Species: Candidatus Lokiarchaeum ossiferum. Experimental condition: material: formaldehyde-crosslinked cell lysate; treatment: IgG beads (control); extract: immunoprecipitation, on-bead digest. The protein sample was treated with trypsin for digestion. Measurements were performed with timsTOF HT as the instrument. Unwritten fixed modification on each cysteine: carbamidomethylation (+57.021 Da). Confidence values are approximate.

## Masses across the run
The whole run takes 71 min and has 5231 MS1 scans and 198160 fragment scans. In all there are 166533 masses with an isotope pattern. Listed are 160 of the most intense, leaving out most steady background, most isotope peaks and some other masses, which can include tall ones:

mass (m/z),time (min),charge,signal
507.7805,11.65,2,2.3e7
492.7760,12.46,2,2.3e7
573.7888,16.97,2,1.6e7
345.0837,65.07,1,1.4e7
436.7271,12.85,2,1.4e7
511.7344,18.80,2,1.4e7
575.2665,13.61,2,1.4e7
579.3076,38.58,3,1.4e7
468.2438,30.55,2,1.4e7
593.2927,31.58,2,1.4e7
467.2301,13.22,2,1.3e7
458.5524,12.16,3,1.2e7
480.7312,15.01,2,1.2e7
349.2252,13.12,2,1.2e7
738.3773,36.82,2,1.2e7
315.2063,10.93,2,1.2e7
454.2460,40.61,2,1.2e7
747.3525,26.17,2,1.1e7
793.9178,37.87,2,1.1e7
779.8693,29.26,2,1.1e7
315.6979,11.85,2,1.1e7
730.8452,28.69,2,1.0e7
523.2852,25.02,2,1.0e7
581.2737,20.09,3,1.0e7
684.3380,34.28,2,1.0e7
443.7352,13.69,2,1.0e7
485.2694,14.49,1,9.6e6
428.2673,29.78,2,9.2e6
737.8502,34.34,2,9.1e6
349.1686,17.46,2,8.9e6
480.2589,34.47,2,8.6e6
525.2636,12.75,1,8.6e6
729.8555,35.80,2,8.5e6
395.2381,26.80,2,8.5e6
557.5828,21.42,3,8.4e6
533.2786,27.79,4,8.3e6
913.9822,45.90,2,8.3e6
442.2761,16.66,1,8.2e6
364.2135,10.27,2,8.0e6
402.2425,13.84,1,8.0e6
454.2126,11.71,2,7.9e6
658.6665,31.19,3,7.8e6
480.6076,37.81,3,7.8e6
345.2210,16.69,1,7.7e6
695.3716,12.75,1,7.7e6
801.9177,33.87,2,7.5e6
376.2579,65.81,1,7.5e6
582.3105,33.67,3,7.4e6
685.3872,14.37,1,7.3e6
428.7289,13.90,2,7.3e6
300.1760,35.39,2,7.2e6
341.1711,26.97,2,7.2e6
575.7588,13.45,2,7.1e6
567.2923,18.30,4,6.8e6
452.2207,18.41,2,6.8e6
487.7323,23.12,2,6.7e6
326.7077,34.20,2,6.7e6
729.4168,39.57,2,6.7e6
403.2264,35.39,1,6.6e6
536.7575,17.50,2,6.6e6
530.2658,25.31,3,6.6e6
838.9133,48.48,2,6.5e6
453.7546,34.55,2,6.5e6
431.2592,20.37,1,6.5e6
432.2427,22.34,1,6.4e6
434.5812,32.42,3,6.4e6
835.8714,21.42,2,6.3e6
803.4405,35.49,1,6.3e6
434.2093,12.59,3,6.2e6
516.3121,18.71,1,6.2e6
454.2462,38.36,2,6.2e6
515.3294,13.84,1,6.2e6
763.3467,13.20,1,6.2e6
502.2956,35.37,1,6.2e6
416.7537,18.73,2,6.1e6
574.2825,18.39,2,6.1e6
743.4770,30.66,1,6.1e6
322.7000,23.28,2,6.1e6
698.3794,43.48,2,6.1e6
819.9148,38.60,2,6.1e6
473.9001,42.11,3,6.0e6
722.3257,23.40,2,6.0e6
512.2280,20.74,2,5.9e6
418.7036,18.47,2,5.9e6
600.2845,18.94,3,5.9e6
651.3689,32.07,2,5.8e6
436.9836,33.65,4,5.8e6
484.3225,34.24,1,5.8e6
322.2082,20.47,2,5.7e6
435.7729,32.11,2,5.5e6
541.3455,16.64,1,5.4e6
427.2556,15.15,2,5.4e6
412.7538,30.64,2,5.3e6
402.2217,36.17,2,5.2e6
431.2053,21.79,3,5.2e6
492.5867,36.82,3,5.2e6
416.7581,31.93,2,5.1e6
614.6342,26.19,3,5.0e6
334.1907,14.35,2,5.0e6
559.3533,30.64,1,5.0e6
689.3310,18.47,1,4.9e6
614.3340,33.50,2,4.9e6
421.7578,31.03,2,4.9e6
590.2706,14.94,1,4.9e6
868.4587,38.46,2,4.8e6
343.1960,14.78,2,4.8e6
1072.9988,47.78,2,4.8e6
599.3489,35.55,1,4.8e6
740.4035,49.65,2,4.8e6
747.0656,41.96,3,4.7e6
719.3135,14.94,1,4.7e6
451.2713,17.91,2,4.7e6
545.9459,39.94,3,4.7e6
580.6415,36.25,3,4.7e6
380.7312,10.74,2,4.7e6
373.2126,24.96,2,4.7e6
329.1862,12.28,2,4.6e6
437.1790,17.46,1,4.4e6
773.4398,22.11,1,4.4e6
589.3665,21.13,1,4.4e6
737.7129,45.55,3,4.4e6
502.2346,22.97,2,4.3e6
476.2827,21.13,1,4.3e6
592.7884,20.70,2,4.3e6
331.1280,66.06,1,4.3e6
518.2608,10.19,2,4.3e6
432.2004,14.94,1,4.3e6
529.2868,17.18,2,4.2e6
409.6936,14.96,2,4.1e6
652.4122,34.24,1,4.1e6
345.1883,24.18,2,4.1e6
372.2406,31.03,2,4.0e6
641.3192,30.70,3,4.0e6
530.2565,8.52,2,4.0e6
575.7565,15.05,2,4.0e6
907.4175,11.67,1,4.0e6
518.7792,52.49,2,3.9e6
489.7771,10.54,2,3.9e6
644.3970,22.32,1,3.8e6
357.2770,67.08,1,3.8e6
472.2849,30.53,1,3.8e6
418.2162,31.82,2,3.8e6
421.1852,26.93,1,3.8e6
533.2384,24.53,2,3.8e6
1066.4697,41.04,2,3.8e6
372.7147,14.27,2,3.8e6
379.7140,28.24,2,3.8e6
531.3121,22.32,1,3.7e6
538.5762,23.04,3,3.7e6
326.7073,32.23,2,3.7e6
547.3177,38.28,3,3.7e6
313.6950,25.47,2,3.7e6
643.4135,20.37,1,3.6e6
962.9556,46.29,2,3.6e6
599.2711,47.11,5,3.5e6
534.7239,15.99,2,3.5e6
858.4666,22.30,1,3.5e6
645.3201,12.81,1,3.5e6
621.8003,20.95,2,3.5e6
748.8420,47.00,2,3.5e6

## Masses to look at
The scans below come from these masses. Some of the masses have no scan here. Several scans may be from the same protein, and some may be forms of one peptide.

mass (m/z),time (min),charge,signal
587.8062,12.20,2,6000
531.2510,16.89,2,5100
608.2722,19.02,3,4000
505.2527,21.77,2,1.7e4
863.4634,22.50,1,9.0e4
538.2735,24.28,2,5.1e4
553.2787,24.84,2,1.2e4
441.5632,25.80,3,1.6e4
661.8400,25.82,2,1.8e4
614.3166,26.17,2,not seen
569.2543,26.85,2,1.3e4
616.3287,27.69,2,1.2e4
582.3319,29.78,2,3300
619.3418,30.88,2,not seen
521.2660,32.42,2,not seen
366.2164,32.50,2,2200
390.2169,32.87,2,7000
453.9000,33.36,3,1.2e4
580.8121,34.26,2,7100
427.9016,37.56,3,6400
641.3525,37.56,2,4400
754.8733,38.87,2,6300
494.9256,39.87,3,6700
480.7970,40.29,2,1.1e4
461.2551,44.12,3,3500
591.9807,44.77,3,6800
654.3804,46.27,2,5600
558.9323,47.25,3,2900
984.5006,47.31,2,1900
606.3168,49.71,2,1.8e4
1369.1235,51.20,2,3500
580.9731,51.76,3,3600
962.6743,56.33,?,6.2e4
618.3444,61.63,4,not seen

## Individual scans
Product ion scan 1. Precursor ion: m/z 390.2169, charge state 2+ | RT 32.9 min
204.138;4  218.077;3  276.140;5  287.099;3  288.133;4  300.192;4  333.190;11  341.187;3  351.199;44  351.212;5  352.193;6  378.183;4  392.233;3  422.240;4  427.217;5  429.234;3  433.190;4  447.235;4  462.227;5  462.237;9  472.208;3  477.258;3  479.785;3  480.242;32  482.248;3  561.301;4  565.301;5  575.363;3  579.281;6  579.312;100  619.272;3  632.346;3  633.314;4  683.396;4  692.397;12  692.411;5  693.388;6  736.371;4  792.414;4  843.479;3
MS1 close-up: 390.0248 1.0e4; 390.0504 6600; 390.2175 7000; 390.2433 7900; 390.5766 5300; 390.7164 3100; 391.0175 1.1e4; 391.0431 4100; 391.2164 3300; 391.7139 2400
Labelled peaks: 204.138 [y2+] | 351.199 [y3+] | 480.242 [y4+] | 579.312 [y5+] | 692.397 [y6+] | 300.192 [b3+] | 429.234 [b4+] | 633.314 [b6+] | 333.190 [y3-H2O+] | 462.237 [y4-H2O+] | 561.301 [y5-H2O+]
Ranked matches:
- SLVEFGK	0.99

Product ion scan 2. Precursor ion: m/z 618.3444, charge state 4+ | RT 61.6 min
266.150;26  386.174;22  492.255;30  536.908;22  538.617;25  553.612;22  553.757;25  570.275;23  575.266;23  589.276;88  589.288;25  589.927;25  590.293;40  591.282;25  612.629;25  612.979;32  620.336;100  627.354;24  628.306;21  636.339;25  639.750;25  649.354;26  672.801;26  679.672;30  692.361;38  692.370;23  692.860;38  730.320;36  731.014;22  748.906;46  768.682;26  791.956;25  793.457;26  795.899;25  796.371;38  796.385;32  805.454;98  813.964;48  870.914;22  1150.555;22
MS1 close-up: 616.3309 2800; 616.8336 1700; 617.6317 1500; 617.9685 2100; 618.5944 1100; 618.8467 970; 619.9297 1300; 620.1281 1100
Labelled peaks: 620.336 [y5+] | 627.354 [b5+] | 692.370 [b11++] | 748.906 [b12++] | 805.454 [b13++]
Ranked matches:
- LREIDIETYHIILQLPTFQK	0.90

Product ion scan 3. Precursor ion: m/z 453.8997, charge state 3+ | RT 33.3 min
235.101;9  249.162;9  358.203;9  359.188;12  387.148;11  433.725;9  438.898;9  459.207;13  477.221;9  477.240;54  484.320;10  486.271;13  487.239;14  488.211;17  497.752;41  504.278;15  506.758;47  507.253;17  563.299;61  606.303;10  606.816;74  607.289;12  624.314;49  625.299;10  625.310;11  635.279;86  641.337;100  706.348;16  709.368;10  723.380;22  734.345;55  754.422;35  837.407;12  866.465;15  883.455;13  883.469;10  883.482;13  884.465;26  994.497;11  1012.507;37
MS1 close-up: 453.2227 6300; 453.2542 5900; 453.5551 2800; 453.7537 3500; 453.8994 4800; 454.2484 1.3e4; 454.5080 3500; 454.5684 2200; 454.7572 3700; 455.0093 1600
Labelled peaks: 504.278 [y4+] | 641.337 [y5+] | 754.422 [y6+] | 883.469 [y7+] | 1012.507 [y8+] | 506.758 [y8++] | 563.299 [y9++] | 606.816 [y10++] | 477.240 [b4+] | 486.271 [y4-H2O+] | 624.314 [y5-NH3+] | 433.725 [y7-NH3++] | 994.497 [y8-H2O+] | 497.752 [y8-H2O++] | 459.207 [internal SLEE]
Ranked matches:
- FSLEEIHQQTK	0.99

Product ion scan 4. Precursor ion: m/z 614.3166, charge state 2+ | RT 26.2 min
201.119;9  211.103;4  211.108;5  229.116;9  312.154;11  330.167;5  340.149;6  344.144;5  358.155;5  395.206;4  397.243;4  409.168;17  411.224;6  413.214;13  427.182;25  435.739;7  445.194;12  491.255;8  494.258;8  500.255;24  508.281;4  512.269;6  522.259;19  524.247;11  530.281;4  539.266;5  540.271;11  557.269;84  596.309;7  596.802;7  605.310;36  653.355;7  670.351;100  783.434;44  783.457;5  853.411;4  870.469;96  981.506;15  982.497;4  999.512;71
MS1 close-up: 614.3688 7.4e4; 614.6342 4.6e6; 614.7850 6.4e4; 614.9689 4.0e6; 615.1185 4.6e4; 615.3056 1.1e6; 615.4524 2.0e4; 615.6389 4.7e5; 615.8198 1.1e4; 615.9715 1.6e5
Labelled peaks: 413.214 [y3+] | 557.269 [y5+] | 670.351 [y6+] | 783.434 [y7+] | 870.469 [y8+] | 435.739 [y8++] | 999.512 [y9+] | 229.116 [b2+] | 445.194 [b4+] | 395.206 [y3-H2O+] | 981.506 [y9-H2O+] | 982.497 [y9-NH3+] | 491.255 [y9-H2O++] | 211.108 [b2-H2O+] | 340.149 [b3-H2O+] | 427.182 [b4-H2O+] | 540.271 [b5-H2O+] | 653.355 [b6-H2O+] | 330.167 [a3+] | 605.310 [p-H2O++]
Ranked matches:
- EVESLIGSHEK	0.99

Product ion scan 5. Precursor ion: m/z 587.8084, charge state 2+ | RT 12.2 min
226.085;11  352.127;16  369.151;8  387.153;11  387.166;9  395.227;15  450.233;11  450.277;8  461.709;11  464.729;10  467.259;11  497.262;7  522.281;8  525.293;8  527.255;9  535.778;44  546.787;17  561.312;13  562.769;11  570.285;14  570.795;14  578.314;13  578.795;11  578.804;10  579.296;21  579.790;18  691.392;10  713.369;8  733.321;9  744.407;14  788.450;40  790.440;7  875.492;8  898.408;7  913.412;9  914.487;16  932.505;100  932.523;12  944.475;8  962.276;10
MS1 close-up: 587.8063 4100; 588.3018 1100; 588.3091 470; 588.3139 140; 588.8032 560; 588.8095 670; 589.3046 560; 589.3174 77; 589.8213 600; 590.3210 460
Labelled peaks: 578.314 [y5+] | 691.392 [y6+] | 788.450 [y7+] | 875.492 [y8+] | 932.505 [y9+] | 387.166 [b4+] | 914.487 [y9-H2O+] | 522.281 [y10-NH3++] | 226.085 [b2-NH3+] | 369.151 [b4-H2O+] | 578.804 [p-H2O++] | 579.296 [p-NH3++]
Ranked matches:
- NQGSPIESSKK	0.99

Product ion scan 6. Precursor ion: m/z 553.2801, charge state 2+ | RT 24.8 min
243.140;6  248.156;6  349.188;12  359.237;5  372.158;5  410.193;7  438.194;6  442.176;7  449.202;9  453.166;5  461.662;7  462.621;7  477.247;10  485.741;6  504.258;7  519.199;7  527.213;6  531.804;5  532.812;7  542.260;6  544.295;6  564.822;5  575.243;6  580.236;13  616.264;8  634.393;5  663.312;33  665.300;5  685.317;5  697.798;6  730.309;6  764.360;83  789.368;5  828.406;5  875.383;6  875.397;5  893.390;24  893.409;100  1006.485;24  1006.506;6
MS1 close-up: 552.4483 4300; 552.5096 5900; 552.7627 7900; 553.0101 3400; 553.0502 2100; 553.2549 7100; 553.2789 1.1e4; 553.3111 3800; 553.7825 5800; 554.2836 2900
Labelled peaks: 349.188 [y3+] | 477.247 [y4+] | 663.312 [y6+] | 764.360 [y7+] | 893.409 [y8+] | 1006.485 [y9+] | 828.406 [b8+] | 575.243 [y5-NH3+] | 875.397 [y8-H2O+] | 438.194 [y8-H2O++]
Ranked matches:
- VLETADQAMK	0.99

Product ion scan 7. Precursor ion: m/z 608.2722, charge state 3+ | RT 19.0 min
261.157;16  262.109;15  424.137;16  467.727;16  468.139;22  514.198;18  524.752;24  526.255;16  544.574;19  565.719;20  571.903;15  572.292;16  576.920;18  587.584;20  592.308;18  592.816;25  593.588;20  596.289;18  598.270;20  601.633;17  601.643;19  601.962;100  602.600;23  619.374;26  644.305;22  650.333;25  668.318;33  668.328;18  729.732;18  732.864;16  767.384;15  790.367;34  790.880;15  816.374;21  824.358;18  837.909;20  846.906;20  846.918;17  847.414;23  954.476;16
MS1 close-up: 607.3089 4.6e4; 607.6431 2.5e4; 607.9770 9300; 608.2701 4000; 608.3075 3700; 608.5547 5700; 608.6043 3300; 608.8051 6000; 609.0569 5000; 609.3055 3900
Labelled peaks: none
Ranked matches: not identified

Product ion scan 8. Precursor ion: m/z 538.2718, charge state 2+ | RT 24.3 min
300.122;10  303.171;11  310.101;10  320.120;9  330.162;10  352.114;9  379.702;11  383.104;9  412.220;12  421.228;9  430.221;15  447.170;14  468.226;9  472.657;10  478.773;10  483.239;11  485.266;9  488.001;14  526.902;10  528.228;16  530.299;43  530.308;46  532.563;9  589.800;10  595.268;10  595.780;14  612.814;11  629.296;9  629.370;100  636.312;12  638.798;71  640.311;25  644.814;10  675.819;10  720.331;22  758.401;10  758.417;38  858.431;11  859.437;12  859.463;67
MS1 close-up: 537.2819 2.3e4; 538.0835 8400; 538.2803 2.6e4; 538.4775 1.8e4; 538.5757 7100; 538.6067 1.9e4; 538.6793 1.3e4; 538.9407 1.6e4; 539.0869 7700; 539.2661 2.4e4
Labelled peaks: 530.308 [y5+] | 629.370 [y6+] | 758.417 [y7+] | 859.463 [y8+] | 447.170 [b4+] | 421.228 [y8-H2O++] | 300.122 [b3-H2O+] | 528.228 [b5-H2O+]
Ranked matches:
- SETEVNIAGR	0.90

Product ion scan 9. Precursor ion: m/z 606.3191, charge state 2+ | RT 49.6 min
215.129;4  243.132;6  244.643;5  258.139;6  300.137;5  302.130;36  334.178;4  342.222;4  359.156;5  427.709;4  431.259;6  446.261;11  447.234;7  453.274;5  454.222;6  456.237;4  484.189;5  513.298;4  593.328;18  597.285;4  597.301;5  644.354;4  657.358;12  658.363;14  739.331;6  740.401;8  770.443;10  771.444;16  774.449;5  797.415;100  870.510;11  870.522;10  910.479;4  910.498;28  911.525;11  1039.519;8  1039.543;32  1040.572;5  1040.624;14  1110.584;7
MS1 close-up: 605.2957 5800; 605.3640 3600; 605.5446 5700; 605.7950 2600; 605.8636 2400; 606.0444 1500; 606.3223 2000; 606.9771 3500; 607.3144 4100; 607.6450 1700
Labelled peaks: 446.261 [y4+] | 593.328 [y5+] | 740.401 [y6+] | 797.415 [y7+] | 910.498 [y8+] | 1039.543 [y9+] | 1110.584 [y10+] | 302.130 [b3+] | 447.234 [y8-NH3++] | 454.222 [b5-H2O+] | 243.132 [internal EI]
Ranked matches:
- TAEIGFFIGEK	0.99

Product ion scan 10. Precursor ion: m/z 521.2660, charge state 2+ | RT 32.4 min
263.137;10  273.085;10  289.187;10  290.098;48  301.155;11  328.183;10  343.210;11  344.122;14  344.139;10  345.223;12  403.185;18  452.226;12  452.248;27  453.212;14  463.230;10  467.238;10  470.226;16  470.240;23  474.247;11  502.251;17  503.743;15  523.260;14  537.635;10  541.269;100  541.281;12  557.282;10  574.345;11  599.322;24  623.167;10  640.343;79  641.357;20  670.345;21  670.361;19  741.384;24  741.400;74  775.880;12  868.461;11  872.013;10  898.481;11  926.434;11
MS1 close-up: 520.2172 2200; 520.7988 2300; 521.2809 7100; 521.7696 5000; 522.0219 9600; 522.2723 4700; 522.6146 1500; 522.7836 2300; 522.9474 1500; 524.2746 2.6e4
Labelled peaks: 289.187 [y3+] | 452.248 [y4+] | 599.322 [y5+] | 670.361 [y6+] | 741.400 [y7+] | 301.155 [b4+]
Ranked matches:
- SGGVAAFYAAK	0.99

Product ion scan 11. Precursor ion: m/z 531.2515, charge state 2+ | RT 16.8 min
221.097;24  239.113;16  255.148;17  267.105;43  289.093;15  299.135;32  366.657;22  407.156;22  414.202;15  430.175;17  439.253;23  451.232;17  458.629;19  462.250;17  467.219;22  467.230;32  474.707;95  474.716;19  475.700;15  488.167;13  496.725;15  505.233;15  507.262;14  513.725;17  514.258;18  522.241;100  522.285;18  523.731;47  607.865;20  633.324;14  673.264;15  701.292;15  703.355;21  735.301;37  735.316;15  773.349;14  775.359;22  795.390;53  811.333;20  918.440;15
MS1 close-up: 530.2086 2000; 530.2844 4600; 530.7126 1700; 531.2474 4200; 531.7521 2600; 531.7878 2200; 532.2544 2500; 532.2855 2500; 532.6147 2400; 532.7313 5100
Labelled peaks: none
Ranked matches: no reliable match

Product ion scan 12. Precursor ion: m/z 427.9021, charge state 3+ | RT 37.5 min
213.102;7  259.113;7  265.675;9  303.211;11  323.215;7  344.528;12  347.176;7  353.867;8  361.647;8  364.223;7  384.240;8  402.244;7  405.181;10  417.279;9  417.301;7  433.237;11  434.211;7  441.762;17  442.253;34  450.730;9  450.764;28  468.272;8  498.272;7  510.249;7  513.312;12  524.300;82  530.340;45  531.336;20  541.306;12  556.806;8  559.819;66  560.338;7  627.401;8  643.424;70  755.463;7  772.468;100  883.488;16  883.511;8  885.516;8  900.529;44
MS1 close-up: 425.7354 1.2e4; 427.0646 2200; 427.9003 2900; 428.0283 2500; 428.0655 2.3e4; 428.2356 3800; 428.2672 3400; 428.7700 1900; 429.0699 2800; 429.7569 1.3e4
Labelled peaks: 303.211 [y2+] | 530.340 [y4+] | 265.675 [y4++] | 643.424 [y5+] | 772.468 [y6+] | 900.529 [y7+] | 450.764 [y7++] | 524.300 [y8++] | 559.819 [y9++] | 513.312 [y4-NH3+] | 883.488 [y7-NH3+] | 441.762 [y7-H2O++] | 442.253 [y7-NH3++]
Ranked matches:
- YAFQELNLRK	0.99

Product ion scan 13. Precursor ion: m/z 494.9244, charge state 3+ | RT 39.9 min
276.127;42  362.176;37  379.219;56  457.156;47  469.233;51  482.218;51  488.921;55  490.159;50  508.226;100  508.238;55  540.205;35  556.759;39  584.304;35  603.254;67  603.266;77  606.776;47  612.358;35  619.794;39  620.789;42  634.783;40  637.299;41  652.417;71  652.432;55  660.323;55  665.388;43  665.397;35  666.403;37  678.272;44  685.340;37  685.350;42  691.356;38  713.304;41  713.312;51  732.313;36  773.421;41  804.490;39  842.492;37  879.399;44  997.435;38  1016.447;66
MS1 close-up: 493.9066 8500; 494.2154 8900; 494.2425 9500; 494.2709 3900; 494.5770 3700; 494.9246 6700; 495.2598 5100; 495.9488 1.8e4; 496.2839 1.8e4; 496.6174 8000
Labelled peaks: 603.266 [y5+] | 508.226 [y8++] | 685.340 [y11++] | 713.312 [y6-H2O+] | 997.435 [y8-H2O+] | 619.794 [y10-H2O++] | 660.323 [b11-NH3++] | 488.921 [p-H2O+++] | 457.156 [internal PDDE]
Ranked matches:
- LLQIHFQPDDEK	0.90

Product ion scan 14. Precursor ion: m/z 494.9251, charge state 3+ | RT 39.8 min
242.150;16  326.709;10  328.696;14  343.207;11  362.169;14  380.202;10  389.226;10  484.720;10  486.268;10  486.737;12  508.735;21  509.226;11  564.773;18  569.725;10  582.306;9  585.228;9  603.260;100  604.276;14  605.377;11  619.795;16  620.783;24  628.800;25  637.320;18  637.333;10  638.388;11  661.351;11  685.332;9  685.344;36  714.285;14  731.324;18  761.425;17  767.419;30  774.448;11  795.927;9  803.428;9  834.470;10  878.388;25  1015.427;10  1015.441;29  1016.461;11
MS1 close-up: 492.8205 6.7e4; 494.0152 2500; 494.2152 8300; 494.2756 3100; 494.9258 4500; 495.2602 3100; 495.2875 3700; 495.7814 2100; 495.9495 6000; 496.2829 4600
Labelled peaks: 603.260 [y5+] | 731.324 [y6+] | 878.388 [y7+] | 1015.441 [y8+] | 564.773 [y9++] | 628.800 [y10++] | 685.344 [y11++] | 605.377 [b5+] | 714.285 [y6-NH3+] | 619.795 [y10-H2O++] | 242.150 [internal LQ]
Ranked matches:
- LLQIHFQPDDEK	0.99

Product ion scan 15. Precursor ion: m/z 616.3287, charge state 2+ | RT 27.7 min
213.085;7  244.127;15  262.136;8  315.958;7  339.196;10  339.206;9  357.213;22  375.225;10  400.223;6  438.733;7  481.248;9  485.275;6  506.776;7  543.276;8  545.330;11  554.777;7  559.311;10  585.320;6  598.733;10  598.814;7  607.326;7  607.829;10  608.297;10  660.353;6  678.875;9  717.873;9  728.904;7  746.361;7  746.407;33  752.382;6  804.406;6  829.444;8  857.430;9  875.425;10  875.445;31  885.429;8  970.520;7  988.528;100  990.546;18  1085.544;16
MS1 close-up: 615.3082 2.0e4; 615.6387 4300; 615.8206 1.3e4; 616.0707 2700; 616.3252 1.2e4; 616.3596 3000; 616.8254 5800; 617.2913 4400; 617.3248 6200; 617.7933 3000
Labelled peaks: 262.136 [y2+] | 375.225 [y3+] | 545.330 [y5+] | 746.407 [y7+] | 875.445 [y8+] | 988.528 [y9+] | 244.127 [b2+] | 357.213 [b3+] | 857.430 [b8+] | 970.520 [b9+] | 1085.544 [b10+] | 543.276 [b10++] | 339.206 [b3-H2O+] | 829.444 [a8+] | 607.326 [p-H2O++] | 607.829 [p-H2O++ isotope]
Ranked matches:
- DKLESNGILDK	0.99

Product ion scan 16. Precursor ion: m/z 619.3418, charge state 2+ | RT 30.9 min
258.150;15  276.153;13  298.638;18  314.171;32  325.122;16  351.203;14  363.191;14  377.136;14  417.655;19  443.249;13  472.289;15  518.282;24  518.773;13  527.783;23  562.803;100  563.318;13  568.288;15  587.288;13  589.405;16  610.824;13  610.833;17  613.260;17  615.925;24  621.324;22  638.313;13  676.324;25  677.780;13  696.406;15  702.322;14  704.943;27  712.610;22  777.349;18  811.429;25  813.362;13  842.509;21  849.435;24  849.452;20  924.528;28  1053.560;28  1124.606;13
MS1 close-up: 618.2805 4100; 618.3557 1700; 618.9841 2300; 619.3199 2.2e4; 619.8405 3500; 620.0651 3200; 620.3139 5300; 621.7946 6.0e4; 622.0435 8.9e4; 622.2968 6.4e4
Labelled peaks: 276.153 [y2+] | 696.406 [y6+] | 811.429 [y7+] | 924.528 [y8+] | 1053.560 [y9+] | 1124.606 [y10+] | 562.803 [y10++] | 314.171 [b3+] | 849.452 [b8+] | 518.282 [y9-H2O++] | 518.773 [y9-NH3++] | 610.833 [p-NH3++]
Ranked matches:
- IAEIDHAVLEK	0.99

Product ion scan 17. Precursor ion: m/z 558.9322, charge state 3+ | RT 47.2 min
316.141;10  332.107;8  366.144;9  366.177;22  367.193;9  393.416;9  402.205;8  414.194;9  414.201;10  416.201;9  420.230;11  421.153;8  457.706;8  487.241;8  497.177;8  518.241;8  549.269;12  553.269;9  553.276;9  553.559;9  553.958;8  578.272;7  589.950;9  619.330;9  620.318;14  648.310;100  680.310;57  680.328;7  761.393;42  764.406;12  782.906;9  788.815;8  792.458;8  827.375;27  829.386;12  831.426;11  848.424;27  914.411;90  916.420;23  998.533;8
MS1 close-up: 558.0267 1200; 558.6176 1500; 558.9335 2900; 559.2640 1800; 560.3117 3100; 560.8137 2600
Labelled peaks: 420.230 [y3+] | 549.269 [y4+] | 680.310 [y5+] | 827.375 [y6+] | 414.194 [y6++] | 914.411 [y7+] | 457.706 [y7++] | 366.177 [b3+] | 648.310 [b6+] | 761.393 [b7+] | 848.424 [b8+] | 316.141 [b6-NH3++] | 416.201 [b8-NH3++] | 620.318 [a6+]
Ranked matches:
- VEHPNAISFMECLK	0.99

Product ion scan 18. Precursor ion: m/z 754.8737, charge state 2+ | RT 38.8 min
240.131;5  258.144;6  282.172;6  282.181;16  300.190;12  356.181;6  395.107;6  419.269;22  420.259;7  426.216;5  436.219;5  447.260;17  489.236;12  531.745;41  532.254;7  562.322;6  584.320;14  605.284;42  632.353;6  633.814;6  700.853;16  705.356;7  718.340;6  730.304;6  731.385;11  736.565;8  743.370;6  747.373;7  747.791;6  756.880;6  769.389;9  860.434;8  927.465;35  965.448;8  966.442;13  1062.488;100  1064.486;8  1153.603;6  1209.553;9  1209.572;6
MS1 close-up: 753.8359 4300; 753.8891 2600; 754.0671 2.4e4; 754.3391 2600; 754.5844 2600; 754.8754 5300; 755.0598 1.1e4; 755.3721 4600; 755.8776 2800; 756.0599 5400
Labelled peaks: 562.322 [y5+] | 965.448 [y8+] | 1062.488 [y9+] | 531.745 [y9++] | 1209.553 [y10+] | 605.284 [y10++] | 300.190 [b3+] | 447.260 [b4+] | 258.144 [y2-NH3+] | 282.181 [b3-H2O+]
Ranked matches:
- ISVFPCENSSIQK	0.90

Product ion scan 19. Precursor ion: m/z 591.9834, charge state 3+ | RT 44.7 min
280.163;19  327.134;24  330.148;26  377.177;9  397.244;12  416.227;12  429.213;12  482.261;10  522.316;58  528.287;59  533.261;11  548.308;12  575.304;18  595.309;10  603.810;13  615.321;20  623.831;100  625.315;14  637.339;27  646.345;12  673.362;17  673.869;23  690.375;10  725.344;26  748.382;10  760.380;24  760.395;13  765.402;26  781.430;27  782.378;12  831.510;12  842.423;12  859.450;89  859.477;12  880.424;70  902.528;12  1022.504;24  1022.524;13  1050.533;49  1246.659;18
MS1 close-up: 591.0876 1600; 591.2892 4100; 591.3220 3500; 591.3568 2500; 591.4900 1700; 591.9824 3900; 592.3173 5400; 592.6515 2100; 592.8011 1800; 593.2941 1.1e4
Labelled peaks: 522.316 [y4+] | 637.339 [y5+] | 765.402 [y6+] | 880.424 [y7+] | 1050.533 [y9+] | 575.304 [y10++] | 1246.659 [y11+] | 623.831 [y11++] | 673.362 [y12++] | 330.148 [b3+] | 429.213 [b4+] | 528.287 [b5+] | 781.430 [b8+] | 748.382 [y6-NH3+] | 615.321 [y11-NH3++] | 397.244 [internal PTVV] | 482.261 [internal PVGID] | 673.869 [y12++ isotope]
Ranked matches:
- MPTVVPVGIDQDPHLR	0.99

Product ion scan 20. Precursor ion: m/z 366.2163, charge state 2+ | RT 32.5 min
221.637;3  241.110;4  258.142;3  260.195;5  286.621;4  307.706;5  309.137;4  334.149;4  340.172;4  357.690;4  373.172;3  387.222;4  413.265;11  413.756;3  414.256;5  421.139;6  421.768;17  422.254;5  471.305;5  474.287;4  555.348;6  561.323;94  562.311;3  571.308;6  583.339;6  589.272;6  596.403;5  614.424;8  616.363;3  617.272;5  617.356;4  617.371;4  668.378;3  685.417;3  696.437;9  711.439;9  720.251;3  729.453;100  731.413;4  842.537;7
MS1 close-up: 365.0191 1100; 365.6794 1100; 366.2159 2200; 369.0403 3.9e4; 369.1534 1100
Labelled peaks: 260.195 [y2+] | 474.287 [y4+] | 561.323 [y5+] | 258.142 [b3+] | 373.172 [b4+]
Ranked matches:
- GISDVLK	0.45
- something else	0.55

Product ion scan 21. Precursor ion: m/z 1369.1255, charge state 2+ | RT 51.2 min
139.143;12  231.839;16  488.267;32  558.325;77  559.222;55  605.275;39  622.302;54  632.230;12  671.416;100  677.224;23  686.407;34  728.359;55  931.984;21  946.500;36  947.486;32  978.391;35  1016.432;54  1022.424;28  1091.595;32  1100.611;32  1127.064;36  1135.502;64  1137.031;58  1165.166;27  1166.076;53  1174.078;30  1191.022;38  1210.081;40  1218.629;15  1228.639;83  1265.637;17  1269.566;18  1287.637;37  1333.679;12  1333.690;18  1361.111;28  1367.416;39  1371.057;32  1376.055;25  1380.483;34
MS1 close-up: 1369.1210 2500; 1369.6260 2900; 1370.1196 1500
Labelled peaks: none
Ranked matches: no reliable match

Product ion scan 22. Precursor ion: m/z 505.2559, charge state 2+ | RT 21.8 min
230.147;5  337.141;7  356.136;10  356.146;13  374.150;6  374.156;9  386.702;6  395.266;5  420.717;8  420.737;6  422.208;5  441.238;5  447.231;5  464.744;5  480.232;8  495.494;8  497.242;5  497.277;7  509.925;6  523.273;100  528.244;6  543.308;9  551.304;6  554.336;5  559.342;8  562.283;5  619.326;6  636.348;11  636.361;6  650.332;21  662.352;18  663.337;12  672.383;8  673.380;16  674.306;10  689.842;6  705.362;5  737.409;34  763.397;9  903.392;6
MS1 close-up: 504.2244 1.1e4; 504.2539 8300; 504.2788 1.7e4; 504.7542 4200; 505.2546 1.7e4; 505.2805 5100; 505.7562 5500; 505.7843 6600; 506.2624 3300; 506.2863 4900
Labelled peaks: 523.273 [y4+] | 636.361 [y5+] | 737.409 [y6+] | 374.156 [b3+] | 619.326 [y5-NH3+] | 356.146 [b3-H2O+]
Ranked matches:
- (ac)-TETLPNHR	0.90

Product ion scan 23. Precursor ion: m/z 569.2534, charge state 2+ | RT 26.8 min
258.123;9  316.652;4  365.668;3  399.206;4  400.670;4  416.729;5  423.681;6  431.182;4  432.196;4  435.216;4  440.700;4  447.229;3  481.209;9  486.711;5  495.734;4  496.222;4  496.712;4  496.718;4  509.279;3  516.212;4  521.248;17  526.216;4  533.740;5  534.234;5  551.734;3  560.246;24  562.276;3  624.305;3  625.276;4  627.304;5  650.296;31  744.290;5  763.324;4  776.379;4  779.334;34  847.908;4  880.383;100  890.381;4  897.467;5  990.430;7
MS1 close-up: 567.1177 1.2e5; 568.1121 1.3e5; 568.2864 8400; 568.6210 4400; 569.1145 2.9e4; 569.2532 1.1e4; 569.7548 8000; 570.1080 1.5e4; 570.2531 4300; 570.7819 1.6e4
Labelled peaks: 521.248 [y4+] | 650.296 [y5+] | 779.334 [y6+] | 880.383 [y7+] | 440.700 [y7++] | 533.740 [y8++] | 258.123 [b2+] | 560.246 [p-H2O++]
Ranked matches:
- AWTEENMTR	0.99

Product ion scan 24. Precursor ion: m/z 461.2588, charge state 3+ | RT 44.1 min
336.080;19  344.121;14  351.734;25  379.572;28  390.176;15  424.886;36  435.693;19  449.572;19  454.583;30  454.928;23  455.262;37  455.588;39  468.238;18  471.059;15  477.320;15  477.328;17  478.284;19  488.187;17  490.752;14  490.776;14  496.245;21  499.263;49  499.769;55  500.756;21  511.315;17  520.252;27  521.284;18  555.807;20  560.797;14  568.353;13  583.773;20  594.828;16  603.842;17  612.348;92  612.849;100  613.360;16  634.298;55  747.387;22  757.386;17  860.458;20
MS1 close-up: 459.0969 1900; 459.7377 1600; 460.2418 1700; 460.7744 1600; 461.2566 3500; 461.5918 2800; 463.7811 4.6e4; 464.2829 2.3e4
Labelled peaks: 520.252 [y4+] | 634.298 [y5+] | 747.387 [y6+] | 860.458 [y7+] | 499.263 [y8++] | 555.807 [y9++] | 612.348 [y10++] | 490.752 [y8-NH3++] | 603.842 [y10-NH3++] | 455.588 [p-NH3+++] | 455.262 [internal LLNN] | 477.320 [internal LLHL] | 488.187 [internal NNQM] | 499.769 [y8++ isotope] | 612.849 [y10++ isotope]
Ranked matches:
- GTLLHLLNNQMK	0.99

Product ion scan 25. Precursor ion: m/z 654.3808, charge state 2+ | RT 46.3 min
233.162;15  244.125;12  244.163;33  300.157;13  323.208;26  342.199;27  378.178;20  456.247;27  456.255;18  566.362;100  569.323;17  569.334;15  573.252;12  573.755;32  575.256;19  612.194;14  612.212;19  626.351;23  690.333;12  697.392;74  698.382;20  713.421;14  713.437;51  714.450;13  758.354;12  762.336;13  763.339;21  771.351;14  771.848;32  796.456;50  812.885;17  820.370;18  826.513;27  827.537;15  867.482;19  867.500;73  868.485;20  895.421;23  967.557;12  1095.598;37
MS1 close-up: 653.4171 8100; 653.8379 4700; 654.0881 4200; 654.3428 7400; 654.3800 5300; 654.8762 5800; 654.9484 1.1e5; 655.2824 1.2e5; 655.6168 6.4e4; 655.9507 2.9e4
Labelled peaks: 244.163 [y2+] | 456.247 [y4+] | 569.334 [y5+] | 626.351 [y6+] | 697.392 [y7+] | 796.456 [y8+] | 867.500 [y9+] | 1095.598 [y11+] | 342.199 [b3+] | 300.157 [internal EVA]
Ranked matches:
- VLEVAVAGLPDPK	0.99

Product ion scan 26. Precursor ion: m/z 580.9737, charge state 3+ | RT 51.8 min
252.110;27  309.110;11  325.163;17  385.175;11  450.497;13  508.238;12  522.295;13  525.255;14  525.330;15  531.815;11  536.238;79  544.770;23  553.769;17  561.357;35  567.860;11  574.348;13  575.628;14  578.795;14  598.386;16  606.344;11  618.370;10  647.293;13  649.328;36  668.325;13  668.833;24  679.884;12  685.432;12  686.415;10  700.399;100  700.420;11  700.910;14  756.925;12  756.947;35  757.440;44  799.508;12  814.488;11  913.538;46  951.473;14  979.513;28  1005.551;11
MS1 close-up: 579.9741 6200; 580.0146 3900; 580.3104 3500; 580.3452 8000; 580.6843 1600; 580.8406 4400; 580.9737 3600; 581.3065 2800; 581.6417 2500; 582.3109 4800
Labelled peaks: 522.295 [y4+] | 979.513 [y8+] | 252.110 [b2+] | 536.238 [b4+] | 649.328 [b5+] | 325.163 [b5++] | 553.769 [b9++] | 544.770 [b9-H2O++]
Ranked matches:
- HNFHILENTIDFIK	0.90

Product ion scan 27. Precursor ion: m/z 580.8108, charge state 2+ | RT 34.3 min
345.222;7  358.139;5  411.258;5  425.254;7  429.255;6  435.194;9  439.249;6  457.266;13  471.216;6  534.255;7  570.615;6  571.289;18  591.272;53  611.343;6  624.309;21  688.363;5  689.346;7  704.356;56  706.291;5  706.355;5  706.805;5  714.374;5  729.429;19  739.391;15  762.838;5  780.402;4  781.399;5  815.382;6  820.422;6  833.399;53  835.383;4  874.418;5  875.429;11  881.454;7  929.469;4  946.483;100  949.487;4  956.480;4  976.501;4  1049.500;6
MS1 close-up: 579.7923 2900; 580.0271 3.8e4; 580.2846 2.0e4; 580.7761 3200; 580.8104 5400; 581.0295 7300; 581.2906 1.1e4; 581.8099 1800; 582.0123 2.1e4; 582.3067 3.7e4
Labelled peaks: 534.255 [y5+] | 591.272 [y6+] | 704.356 [y7+] | 833.399 [y8+] | 946.483 [y9+] | 457.266 [b4+] | 815.382 [y8-H2O+]
Ranked matches:
- TILEIGGQDSK	0.99

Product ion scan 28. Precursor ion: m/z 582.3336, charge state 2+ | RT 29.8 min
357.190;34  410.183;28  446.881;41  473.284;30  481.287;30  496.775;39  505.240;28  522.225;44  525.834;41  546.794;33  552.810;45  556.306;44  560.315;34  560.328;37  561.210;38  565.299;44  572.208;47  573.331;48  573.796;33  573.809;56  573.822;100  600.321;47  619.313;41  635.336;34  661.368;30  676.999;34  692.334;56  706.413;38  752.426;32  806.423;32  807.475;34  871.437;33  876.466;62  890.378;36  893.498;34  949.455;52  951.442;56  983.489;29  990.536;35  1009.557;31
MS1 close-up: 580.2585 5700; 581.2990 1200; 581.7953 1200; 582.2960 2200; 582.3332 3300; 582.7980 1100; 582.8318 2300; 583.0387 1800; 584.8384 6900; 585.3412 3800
Labelled peaks: 706.413 [y6+] | 807.475 [y7+] | 357.190 [b3+] | 692.334 [b6+] | 876.466 [b8+] | 990.536 [y9-NH3+] | 573.331 [p-H2O++] | 573.822 [p-NH3++]
Ranked matches:
- RAETAYIALR	0.45
- something else	0.55

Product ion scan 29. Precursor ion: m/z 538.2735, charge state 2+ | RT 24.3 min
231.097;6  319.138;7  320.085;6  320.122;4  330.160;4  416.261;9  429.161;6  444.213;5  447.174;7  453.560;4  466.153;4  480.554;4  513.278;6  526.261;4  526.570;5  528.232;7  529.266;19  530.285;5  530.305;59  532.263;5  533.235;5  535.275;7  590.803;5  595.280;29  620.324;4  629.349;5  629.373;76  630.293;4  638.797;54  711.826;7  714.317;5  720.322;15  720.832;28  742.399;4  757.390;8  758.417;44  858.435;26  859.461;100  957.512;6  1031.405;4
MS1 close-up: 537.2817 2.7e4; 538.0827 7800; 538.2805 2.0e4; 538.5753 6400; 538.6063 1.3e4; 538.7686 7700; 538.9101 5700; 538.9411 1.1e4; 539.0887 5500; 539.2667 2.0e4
The same precursor as scan 8 and at about the same time. Recurring here: that scan's b4+, y5+, y6+, y7+ and y8+.
Labelled peaks: 416.261 [y4+] | 530.305 [y5+] | 629.373 [y6+] | 758.417 [y7+] | 859.461 [y8+] | 447.174 [b4+] | 513.278 [y5-NH3+] | 429.161 [b4-H2O+] | 528.232 [b5-H2O+] | 529.266 [p-H2O++] | 231.097 [internal ET]
Ranked matches:
- SETEVNIAGR	0.99

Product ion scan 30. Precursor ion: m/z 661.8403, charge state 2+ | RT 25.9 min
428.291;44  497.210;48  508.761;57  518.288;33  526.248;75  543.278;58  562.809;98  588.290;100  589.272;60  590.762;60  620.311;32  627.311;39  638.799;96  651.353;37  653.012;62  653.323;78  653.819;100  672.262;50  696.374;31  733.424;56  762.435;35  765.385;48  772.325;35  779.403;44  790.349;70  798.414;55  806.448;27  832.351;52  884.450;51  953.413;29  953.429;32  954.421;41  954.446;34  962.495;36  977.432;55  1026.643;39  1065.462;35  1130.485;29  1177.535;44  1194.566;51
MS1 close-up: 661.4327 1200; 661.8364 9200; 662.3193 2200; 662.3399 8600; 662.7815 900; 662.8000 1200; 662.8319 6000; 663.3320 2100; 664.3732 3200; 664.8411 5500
Labelled peaks: 526.248 [y4+] | 790.349 [y6+] | 953.429 [y7+] | 1194.566 [y9+] | 696.374 [b5+] | 884.450 [b7+] | 1177.535 [y9-NH3+] | 589.272 [y9-NH3++] | 779.403 [b6-H2O+] | 653.323 [p-NH3++] | 653.819 [p-NH3++ isotope]
Ranked matches:
- KLQYYTSYEK	0.99

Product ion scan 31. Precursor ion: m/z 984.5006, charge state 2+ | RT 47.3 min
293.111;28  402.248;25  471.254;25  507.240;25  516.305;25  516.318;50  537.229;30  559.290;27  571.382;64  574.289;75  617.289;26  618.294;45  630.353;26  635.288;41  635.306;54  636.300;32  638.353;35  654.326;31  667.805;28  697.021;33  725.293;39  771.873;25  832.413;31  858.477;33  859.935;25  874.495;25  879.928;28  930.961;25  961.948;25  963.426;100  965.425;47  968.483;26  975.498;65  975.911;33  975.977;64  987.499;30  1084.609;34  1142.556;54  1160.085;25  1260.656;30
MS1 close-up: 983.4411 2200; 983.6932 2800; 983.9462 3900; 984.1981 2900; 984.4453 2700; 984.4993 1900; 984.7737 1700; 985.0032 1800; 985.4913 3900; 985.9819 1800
Labelled peaks: 516.318 [y5+] | 630.353 [y6+] | 1084.609 [y10+] | 975.498 [p-H2O++] | 975.977 [p-NH3++]
Ranked matches:
- FQTDYTQNLNLNALQGK	0.60
- something else	0.40

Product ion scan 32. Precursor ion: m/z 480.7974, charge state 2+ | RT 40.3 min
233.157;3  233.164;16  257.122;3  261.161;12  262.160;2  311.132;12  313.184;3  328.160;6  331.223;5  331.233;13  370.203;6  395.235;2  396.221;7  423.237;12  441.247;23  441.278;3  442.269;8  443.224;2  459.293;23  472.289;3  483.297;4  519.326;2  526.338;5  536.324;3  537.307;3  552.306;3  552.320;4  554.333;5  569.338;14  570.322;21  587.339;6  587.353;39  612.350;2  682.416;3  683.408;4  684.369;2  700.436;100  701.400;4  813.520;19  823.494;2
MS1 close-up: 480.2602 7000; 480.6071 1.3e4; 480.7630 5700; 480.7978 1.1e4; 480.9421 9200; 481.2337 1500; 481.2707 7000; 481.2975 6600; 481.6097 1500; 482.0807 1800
Labelled peaks: 331.233 [y3+] | 459.293 [y4+] | 587.353 [y5+] | 700.436 [y6+] | 813.520 [y7+] | 261.161 [b2+] | 701.400 [b6+] | 442.269 [y4-NH3+] | 570.322 [y5-NH3+] | 683.408 [y6-NH3+] | 612.350 [b5-H2O+] | 684.369 [b6-NH3+] | 233.164 [a2+] | 472.289 [p-NH3++] | 328.160 [internal QQA] | 441.247 [internal IQQA] | 483.297 [internal LIQQ]
Ranked matches:
- FLIQQAIK	0.99

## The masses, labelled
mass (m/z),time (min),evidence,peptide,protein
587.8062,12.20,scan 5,NQGSPIESSKK,ATPase BadF/BadG/BcrA/BcrD type domain-containing protein (A0ABY6HSX5)
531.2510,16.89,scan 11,unknown,-
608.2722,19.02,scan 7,unknown,-
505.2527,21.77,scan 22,(ac)-TETLPNHR,Vitamin B12 import ATP-binding protein BtuD (A0ABY6HMN1)
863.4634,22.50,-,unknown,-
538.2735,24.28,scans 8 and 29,SETEVNIAGR,ATPase BadF/BadG/BcrA/BcrD type domain-containing protein (A0ABY6HSX5)
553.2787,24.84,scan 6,VLETADQAMK,ATP-binding protein (A0ABY6HY34)
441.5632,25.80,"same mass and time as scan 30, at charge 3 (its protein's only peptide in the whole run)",KLQYYTSYEK,MEMO1 family protein (A0ABY6HZ60) (rests on one peptide)
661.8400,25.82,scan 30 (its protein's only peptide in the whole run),KLQYYTSYEK,MEMO1 family protein (A0ABY6HZ60) (rests on one peptide)
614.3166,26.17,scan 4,EVESLIGSHEK,Acetyl-coenzyme A synthetase (A0ABY6HX68)
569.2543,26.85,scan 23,AWTEENMTR,Acetyl-coenzyme A synthetase (A0ABY6HX68)
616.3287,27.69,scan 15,DKLESNGILDK,ATPase BadF/BadG/BcrA/BcrD type domain-containing protein (A0ABY6HSX5)
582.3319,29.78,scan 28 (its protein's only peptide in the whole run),RAETAYIALR (only a guess),"FAD-dependent thymidylate synthase (A0ABY6HPC4), if the peptide is right (rests on one peptide)"
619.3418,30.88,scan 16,IAEIDHAVLEK,Acetyl-coenzyme A synthetase (A0ABY6HX68)
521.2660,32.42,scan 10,SGGVAAFYAAK,ATP-binding protein (A0ABY6HY34)
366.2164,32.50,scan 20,GISDVLK (only a guess),"Uncharacterized protein (A0ABY6HZK1), if the peptide is right"
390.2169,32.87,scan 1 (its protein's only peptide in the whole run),SLVEFGK,DUF4129 domain-containing protein (A0ABY6HXB7) (rests on one peptide)
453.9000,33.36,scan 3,FSLEEIHQQTK,DUF4332 domain-containing protein (A0ABY6HRN1)
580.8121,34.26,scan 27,TILEIGGQDSK,ATPase BadF/BadG/BcrA/BcrD type domain-containing protein (A0ABY6HSX5)
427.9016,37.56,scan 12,YAFQELNLRK,N-acetyltransferase domain-containing protein (A0ABY6HQ93)
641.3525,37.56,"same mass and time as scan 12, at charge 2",YAFQELNLRK,N-acetyltransferase domain-containing protein (A0ABY6HQ93)
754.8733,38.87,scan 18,ISVFPCENSSIQK,Uncharacterized protein (A0ABY6HZK1)
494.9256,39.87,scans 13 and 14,LLQIHFQPDDEK,Tryptophan--tRNA ligase (A0ABY6HT80)
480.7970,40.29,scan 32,FLIQQAIK,ATP-binding protein (A0ABY6HY34)
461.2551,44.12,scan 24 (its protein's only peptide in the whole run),GTLLHLLNNQMK,DinB family protein (A0ABY6HVK1) (rests on one peptide)
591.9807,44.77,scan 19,MPTVVPVGIDQDPHLR,Tryptophan--tRNA ligase (A0ABY6HT80)
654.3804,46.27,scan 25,VLEVAVAGLPDPK,Acetyl-coenzyme A synthetase (A0ABY6HX68)
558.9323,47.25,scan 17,VEHPNAISFMECLK,Acetyl-coenzyme A synthetase (A0ABY6HX68)
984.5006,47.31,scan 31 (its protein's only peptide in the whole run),FQTDYTQNLNLNALQGK (uncertain),"Amidase (A0ABY6HVX6), if the peptide is right (rests on one peptide)"
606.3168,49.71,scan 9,TAEIGFFIGEK,N-acetyltransferase domain-containing protein (A0ABY6HQ93)
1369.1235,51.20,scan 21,unknown,-
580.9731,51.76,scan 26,HNFHILENTIDFIK,DUF4332 domain-containing protein (A0ABY6HRN1)
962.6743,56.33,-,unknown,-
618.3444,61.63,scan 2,LREIDIETYHIILQLPTFQK,DUF4332 domain-containing protein (A0ABY6HRN1)

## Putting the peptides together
- Scans 2, 3 and 26: 3 peptides of DUF4332 domain-containing protein (NEF87_002450, A0ABY6HRN1). These scans cover residues 34-44, 96-115 and 182-195 of its 260 residues.
- Scans 4, 16, 17, 23 and 25: 5 peptides of Acetyl-coenzyme A synthetase (NEF87_003461, A0ABY6HX68). These scans cover residues 187-200, 332-342, 502-525 and 551-559 of its 596 residues.
- Scans 5, 8, 15, 27 and 29: 4 peptides of ATPase BadF/BadG/BcrA/BcrD type domain-containing protein (NEF87_002901, A0ABY6HSX5). These scans cover residues 61-71, 78-88, 133-143 and 190-199 of its 367 residues.
- Scans 6, 10 and 32: 3 peptides of ATP-binding protein (NEF87_004730, A0ABY6HY34). These scans cover residues 296-305, 505-515 and 565-572 of its 626 residues.
- Scans 9 and 12: 2 peptides of N-acetyltransferase domain-containing protein (NEF87_001860, A0ABY6HQ93). These scans cover residues 93-103 and 121-130 of its 182 residues.
- Scans 13, 14 and 19: 2 peptides of Tryptophan--tRNA ligase (NEF87_003012, A0ABY6HT80). These scans cover residues 217-232 and 330-341 of its 391 residues.